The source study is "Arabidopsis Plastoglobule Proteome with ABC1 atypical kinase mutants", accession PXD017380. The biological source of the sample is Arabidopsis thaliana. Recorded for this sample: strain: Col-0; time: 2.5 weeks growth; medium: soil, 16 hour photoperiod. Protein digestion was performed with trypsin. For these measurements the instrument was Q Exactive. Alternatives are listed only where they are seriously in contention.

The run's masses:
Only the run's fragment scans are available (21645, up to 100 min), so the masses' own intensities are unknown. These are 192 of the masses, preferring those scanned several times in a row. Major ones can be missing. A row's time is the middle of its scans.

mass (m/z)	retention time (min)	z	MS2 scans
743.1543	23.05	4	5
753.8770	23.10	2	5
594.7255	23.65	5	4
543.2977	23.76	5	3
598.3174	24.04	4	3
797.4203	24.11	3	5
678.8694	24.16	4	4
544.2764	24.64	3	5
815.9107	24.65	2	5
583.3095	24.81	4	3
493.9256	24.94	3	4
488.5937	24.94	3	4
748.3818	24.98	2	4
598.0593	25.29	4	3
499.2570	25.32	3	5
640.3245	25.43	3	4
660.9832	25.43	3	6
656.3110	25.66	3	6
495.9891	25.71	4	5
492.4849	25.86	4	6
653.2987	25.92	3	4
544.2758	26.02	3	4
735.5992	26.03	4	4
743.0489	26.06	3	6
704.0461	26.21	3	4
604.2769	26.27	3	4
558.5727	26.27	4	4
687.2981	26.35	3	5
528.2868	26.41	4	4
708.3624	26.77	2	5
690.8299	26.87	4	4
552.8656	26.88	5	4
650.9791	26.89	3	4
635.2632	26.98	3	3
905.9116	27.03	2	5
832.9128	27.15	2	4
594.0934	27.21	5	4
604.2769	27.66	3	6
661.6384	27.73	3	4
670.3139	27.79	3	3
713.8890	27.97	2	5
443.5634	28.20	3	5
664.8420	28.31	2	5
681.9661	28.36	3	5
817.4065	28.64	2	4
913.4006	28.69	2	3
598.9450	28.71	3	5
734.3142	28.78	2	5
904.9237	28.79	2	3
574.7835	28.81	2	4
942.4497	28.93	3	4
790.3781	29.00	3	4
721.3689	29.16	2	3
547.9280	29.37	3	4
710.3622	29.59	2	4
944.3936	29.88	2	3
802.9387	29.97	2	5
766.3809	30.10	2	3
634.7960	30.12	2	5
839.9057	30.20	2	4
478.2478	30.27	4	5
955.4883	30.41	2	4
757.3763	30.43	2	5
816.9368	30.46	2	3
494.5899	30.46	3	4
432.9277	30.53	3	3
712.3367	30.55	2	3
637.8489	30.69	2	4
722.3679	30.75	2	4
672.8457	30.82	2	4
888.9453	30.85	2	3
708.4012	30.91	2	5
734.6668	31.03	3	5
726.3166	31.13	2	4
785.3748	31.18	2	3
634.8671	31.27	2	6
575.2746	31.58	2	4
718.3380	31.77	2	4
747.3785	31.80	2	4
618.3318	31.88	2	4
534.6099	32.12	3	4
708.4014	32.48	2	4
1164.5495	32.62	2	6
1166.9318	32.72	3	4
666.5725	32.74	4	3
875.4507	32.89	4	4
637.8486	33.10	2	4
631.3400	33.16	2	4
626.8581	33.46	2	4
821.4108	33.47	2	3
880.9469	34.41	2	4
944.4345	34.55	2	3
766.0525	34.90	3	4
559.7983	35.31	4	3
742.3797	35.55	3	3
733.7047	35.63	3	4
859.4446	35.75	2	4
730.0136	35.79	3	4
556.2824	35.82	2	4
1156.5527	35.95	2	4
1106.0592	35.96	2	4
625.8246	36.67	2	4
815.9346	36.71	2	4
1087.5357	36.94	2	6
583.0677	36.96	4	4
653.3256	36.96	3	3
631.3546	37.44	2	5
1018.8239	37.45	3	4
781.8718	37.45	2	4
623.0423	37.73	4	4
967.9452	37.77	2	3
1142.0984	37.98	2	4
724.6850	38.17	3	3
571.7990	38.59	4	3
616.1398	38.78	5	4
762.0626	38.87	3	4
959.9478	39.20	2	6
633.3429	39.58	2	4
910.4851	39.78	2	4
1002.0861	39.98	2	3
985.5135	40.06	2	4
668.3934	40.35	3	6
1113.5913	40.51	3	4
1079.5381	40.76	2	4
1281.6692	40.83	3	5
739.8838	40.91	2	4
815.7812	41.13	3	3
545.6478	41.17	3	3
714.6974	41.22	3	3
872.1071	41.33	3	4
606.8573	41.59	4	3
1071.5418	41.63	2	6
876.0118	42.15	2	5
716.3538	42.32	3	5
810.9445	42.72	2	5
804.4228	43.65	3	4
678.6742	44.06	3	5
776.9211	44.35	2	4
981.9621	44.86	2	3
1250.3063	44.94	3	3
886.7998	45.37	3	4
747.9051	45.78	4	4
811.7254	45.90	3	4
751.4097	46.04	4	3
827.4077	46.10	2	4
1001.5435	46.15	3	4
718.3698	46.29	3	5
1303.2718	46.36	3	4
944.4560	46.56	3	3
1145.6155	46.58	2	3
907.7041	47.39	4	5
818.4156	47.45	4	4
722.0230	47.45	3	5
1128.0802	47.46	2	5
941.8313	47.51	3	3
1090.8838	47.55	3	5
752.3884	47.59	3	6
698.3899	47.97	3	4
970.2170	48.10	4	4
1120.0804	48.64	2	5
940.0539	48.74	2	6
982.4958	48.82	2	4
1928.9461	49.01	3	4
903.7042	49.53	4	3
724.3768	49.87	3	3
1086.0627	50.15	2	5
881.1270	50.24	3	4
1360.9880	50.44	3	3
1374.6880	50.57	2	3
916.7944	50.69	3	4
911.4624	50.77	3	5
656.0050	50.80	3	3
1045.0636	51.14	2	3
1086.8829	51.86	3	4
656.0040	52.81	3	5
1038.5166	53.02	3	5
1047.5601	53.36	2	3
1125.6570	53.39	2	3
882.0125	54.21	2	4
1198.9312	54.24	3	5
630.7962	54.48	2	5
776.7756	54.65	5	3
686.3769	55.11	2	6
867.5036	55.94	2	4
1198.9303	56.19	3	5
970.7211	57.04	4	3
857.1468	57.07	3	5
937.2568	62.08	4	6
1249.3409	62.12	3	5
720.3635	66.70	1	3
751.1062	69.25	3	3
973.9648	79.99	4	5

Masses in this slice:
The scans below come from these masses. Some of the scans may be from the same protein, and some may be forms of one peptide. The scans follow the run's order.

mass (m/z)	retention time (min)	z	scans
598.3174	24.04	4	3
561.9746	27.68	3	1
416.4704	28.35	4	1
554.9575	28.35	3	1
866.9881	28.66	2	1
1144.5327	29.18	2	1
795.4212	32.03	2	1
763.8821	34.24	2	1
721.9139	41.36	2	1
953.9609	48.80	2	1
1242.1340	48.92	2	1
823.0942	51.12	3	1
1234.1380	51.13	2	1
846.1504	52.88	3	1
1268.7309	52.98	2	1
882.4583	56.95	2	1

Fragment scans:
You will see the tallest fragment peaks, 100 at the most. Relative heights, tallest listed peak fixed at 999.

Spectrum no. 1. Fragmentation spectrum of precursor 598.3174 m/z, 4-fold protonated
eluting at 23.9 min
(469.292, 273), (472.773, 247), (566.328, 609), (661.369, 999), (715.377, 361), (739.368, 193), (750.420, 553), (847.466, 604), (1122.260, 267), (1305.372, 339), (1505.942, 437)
Peak labels:
  566.328 y5
  750.420 y7
  847.466 y8
  472.773 y9^2
  661.369 b6-18
Interpretation: EPQKPVPPSQPSSSPPPSPPPQK
Confidence in the match: tentative, 60%

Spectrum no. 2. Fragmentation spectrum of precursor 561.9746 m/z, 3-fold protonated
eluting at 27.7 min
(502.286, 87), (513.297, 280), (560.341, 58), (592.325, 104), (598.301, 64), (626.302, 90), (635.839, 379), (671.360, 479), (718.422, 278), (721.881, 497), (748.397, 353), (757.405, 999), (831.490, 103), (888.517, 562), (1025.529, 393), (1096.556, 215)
Peak labels:
  560.341 y6
  718.422 y8
  831.490 y9
  888.517 y10
  513.297 y11^2
  592.325 y13^2
  635.839 y14^2
  671.360 y15^2
  721.881 y16^2
  757.405 y17^2
  598.301 b14^2
  748.397 y17-18^2
Interpretation: GIATASSAHGLGTAALSAK
Confidence in the match: firm, 99%

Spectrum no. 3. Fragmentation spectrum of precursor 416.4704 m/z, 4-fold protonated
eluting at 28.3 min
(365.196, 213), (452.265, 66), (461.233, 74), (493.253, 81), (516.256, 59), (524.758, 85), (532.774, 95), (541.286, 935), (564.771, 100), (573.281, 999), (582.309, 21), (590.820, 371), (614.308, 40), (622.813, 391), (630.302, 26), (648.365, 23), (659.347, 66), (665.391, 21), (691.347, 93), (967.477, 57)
Peak labels:
  516.256 y4
  365.196 y6^2
  524.758 y9^2
  573.281 y10^2
  622.813 y11^2
  691.347 y12^2
  461.233 y12^3
  452.265 y4-64
  665.391 y6-64
  541.286 y10-64^2
  564.771 y10-17^2
  590.820 y11-64^2
  659.347 y12-64^2
  630.302 int. PGFDGR
Interpretation: AIPHVPGFDGRPM[Oxidation]PR
Confidence in the match: good, 90%

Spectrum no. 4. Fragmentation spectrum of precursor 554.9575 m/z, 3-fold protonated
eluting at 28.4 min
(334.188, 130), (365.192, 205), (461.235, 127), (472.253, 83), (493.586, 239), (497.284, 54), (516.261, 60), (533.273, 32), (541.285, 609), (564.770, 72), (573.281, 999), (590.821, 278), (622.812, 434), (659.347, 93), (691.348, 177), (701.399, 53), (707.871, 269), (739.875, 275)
Same neutral mass as scan 3, in a different charge state and at about the same time. Recurring here: scan 3's y4, y6^2, y10^2, y11^2, y12^2 and y12^3.
Peak labels:
  516.261 y4
  365.192 y6^2
  573.281 y10^2
  622.812 y11^2
  691.348 y12^2
  461.235 y12^3
  739.875 y13^2
  493.586 y13^3
  541.285 y10-64^2
  564.770 y10-17^2
  659.347 y12-64^2
  707.871 y13-64^2
  334.188 int. PHV
Interpretation: AIPHVPGFDGRPM[Oxidation]PR
Confidence in the match: good, 90%

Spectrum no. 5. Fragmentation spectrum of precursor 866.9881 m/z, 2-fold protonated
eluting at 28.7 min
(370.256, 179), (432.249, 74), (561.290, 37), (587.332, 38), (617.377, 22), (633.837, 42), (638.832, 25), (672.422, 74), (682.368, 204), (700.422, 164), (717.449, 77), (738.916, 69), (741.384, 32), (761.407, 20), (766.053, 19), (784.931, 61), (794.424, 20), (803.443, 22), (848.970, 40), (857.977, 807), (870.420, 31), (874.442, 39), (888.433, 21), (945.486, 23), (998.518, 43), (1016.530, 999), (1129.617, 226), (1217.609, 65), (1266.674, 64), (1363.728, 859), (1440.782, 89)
Peak labels:
  432.249 y4
  561.290 y5
  761.407 y7
  1016.530 y10
  1129.617 y11
  1266.674 y12
  633.837 y12^2
  1363.728 y13
  682.368 y13^2
  738.916 y14^2
  717.449 b6
  998.518 y10-18
  587.332 b5-17
  700.422 b6-17
  1440.782 b14-17
  784.931 b15-18^2
  857.977 prec-18^2
Interpretation: QKLPHLPGTSIEGVEK
Confidence in the match: firm, 99%

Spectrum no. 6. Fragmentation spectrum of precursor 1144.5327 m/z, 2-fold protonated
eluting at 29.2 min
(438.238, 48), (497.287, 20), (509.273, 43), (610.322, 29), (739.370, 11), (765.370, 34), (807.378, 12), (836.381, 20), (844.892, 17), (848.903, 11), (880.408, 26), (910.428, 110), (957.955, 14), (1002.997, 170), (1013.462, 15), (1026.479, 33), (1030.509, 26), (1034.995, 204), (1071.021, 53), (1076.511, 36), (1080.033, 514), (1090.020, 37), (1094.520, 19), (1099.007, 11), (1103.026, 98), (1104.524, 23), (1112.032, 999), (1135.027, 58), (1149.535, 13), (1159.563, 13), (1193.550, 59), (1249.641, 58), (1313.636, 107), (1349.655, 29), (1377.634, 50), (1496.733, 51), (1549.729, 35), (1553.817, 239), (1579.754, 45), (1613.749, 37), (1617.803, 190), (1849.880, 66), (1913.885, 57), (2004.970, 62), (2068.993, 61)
Peak labels:
  438.238 y4
  509.273 y5
  610.322 y6
  739.370 y7
  910.428 y9
  1193.550 y12
  1349.655 y13
  1496.733 y14
  836.381 y8-17
  1099.007 y20-18^2
  1135.027 prec-17^2
Interpretation: AMPN[Deamidated]IMMFRPADGNETAGAYK picked at isotope +2
Confidence in the match: tentative, 50%
Close rivals: AMPNIMMFRPADGNETAGAYK picked at isotope +3 (tentative, 40%)

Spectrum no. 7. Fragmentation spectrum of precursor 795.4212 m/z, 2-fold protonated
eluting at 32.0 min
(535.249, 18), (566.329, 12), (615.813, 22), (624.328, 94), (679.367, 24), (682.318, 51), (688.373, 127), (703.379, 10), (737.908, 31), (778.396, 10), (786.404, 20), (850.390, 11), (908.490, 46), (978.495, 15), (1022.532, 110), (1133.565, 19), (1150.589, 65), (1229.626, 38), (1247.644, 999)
Peak labels:
  535.249 y5
  682.318 y6
  908.490 y8
  1022.532 y9
  1150.589 y10
  1247.644 y11
  624.328 y11^2
  688.373 y12^2
  737.908 y13^2
  1133.565 y10-17
  1229.626 y11-18
  615.813 y11-17^2
  679.367 y12-18^2
  566.329 int. PQNII
Interpretation: DVKPQNIIFSEGSR
Confidence in the match: firm, 99%

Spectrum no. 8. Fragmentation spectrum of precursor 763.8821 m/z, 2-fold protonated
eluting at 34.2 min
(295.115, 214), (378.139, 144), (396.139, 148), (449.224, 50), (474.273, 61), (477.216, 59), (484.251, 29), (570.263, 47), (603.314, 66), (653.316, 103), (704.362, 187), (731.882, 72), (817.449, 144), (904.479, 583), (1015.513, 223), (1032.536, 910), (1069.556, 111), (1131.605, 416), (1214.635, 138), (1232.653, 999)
Peak labels:
  474.273 y4
  603.314 y5
  704.362 y6
  817.449 y7
  904.479 y8
  1032.536 y9
  1131.605 y10
  1232.653 y11
  295.115 b2
  1015.513 y9-17
  1214.635 y11-18
  477.216 b4-18
  731.882 prec-64^2
Interpretation: FM[Oxidation]TVQSLTEEGLR
Confidence in the match: firm, 99%

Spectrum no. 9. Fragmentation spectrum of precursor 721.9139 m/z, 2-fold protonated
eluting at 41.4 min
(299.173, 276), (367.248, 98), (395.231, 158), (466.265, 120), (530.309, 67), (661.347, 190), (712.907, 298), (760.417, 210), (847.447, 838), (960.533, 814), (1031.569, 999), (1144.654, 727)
Peak labels:
  530.309 y4
  661.347 y5
  760.417 y6
  847.447 y7
  960.533 y8
  1031.569 y9
  1144.654 y10
  299.173 b3
  395.231 b4-17
  466.265 b5-17
  712.907 prec-18^2
Interpretation: QGLLALSVMQNLR
Confidence in the match: firm, 99%

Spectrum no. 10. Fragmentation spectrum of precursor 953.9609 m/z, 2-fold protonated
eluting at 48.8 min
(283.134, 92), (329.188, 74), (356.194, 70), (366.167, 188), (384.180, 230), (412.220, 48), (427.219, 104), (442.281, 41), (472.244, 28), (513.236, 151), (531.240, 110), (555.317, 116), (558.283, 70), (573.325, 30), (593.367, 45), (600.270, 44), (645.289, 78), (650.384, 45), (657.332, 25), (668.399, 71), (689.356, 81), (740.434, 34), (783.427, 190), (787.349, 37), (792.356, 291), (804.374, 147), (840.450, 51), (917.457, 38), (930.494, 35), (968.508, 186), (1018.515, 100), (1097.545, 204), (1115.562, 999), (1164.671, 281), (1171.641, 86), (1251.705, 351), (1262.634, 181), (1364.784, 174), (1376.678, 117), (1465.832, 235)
Peak labels: -
Interpretation: no peptide assigned

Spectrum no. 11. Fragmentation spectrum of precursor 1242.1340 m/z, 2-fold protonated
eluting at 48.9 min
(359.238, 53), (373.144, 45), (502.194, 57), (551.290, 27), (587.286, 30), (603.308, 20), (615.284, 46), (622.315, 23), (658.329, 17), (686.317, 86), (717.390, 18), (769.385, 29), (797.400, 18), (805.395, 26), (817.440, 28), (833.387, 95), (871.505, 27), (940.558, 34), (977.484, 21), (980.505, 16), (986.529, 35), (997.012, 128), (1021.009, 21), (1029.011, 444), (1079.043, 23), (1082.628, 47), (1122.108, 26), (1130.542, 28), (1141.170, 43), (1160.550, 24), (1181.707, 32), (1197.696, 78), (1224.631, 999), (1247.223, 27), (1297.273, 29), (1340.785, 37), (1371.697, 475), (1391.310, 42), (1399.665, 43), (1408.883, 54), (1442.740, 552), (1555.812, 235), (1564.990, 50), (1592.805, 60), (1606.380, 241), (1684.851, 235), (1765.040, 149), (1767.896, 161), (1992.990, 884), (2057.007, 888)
Peak labels:
  359.238 y3
  603.308 y5
  817.440 y7
  980.505 y8
  1224.631 y10
  1371.697 y11
  1442.740 y12
  1555.812 y13
  1684.851 y14
  2057.007 y18
  1029.011 y18^2
  1767.896 b16
  997.012 y18-64^2
  502.194 int. PGAM[Oxidation]E
  615.284 int. PGAM[Oxidation]EL
Interpretation: LDVVPGAM[Oxidation]ELAFPFYTLEDAIR
Confidence in the match: firm, 99%

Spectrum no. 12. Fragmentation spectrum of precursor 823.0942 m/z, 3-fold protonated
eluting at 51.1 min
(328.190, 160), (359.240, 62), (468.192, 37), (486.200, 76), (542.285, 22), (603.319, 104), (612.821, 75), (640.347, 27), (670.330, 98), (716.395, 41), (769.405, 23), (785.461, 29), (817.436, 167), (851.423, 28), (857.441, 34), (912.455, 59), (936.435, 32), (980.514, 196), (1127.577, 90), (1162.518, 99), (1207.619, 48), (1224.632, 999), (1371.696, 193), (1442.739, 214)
Compared with scan 11, this peptide measures about 15.99 Da lighter. Shared peaks include scan 11's y3, y5, y7, y8, y10, y11 and y12.
Peak labels:
  359.240 y3
  603.319 y5
  716.395 y6
  817.436 y7
  980.514 y8
  1127.577 y9
  1224.632 y10
  612.821 y10^2
  1371.696 y11
  1442.739 y12
  328.190 b3
  912.455 b9
  1207.619 y10-17
  769.405 y13-18^2
Interpretation: LDVVPGAMELAFPFYTLEDAIR
Confidence in the match: firm, 99%

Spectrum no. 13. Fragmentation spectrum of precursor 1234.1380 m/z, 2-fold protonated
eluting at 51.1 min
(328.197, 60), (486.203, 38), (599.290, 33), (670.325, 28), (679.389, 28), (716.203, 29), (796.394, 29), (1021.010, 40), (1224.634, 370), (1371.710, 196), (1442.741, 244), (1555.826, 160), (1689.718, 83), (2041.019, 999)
The same neutral mass as scan 12, at another charge and at about the same time. Recurring here: scan 12's y10, y11 and y12.
Peak labels:
  1224.634 y10
  1371.710 y11
  1442.741 y12
  1555.826 y13
  2041.019 y18
  1021.010 y18^2
  486.203 int. PGAME
  599.290 int. PGAMEL
Interpretation: LDVVPGAMELAFPFYTLEDAIR
Confidence in the match: tentative, 60%

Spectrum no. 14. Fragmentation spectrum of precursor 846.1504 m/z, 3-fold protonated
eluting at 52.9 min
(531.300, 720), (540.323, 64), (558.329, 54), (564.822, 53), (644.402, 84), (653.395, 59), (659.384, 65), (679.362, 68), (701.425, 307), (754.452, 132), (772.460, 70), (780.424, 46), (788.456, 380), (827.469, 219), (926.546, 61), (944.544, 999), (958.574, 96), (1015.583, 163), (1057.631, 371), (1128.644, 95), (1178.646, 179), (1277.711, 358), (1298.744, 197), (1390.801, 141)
Peak labels:
  644.402 y6
  701.425 y7
  788.456 y8
  944.544 y10
  1057.631 y11
  1277.711 y13
  1390.801 y14
  659.384 b6
  772.460 b7
  827.469 y9-18
  926.546 y10-18
  754.452 b7-18
  1128.644 b11-18
  1298.744 b13-18
  558.329 int. PFLLS
Interpretation: TSLPFLLSSTVLGYIVGSGLPSSIK
Confidence in the match: good, 90%

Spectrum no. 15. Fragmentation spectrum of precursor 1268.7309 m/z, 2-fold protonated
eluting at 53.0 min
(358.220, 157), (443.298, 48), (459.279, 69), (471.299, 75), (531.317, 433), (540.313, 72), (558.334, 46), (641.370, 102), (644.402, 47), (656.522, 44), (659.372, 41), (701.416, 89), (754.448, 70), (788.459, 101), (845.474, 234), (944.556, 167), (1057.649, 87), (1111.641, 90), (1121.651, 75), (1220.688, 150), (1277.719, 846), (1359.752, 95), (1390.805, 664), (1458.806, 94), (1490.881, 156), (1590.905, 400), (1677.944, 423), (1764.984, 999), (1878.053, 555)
Same neutral mass as scan 14, in a different charge state and at about the same time. Shared peaks include scan 14's b6, y6, y7, y8, y10, y13 and y14.
Peak labels:
  531.317 y5
  644.402 y6
  701.416 y7
  788.459 y8
  845.474 y9
  944.556 y10
  1220.688 y12
  1277.719 y13
  1390.805 y14
  1590.905 y16
  1677.944 y17
  1764.984 y18
  1878.053 y19
  659.372 b6
  641.370 b6-18
  754.448 b7-18
  471.299 int. LPFL
  558.334 int. PFLLS
Interpretation: TSLPFLLSSTVLGYIVGSGLPSSIK
Confidence in the match: good, 90%

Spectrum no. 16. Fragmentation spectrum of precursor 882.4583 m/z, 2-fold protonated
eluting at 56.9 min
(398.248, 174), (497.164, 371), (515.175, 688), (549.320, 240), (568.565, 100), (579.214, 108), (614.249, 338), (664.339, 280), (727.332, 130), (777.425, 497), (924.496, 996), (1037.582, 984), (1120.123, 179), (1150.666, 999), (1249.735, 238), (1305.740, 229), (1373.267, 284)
Peak labels:
  1037.582 y9
  1150.666 y10
  614.249 b5
  727.332 b6
Interpretation: INPEC[Carbamidomethyl]LKKFADTAEK
Confidence in the match: tentative, 60%

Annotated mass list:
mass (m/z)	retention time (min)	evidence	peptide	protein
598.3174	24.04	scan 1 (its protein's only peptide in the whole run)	EPQKPVPPSQPSSSPPPSPPPQK (uncertain)	OHP2, if the peptide is right (rests on one peptide)
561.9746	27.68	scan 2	GIATASSAHGLGTAALSAK	PLGG1
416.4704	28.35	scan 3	AIPHVPGFDGRPM[Oxidation]PR	TIC56
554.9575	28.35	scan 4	AIPHVPGFDGRPM[Oxidation]PR	TIC56
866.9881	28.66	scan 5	QKLPHLPGTSIEGVEK	TKL-1
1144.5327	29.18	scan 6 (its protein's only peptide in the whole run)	AMPN[Deamidated]IMMFRPADGNETAGAYK picked at isotope +2 (uncertain)	TKL-2 (rests on one peptide)
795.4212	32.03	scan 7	DVKPQNIIFSEGSR	STN7
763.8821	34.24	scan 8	FM[Oxidation]TVQSLTEEGLR	HISN8
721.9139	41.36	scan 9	QGLLALSVMQNLR	STN7
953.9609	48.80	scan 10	unassigned	-
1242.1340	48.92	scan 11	LDVVPGAM[Oxidation]ELAFPFYTLEDAIR	NDC1
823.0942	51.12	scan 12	LDVVPGAMELAFPFYTLEDAIR	NDC1
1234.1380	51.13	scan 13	LDVVPGAMELAFPFYTLEDAIR (uncertain)	NDC1, if the peptide is right
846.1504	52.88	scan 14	TSLPFLLSSTVLGYIVGSGLPSSIK	PLGG1
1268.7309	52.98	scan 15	TSLPFLLSSTVLGYIVGSGLPSSIK	PLGG1
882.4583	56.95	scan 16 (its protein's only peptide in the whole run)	INPEC[Carbamidomethyl]LKKFADTAEK (uncertain)	ANX2, if the peptide is right (rests on one peptide)

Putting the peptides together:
- Scans 2, 14 and 15: 2 peptides of Plastidal glycolate/glycerate translocator 1, chloroplastic (PLGG1, Q9FVQ4). These scans cover residues 267-291 and 457-475 of its 512 residues.
- Scans 7 and 9: 2 peptides of Serine/threonine-protein kinase STN7, chloroplastic (STN7, Q9S713). These scans cover residues 279-292 and 455-467 of its 562 residues.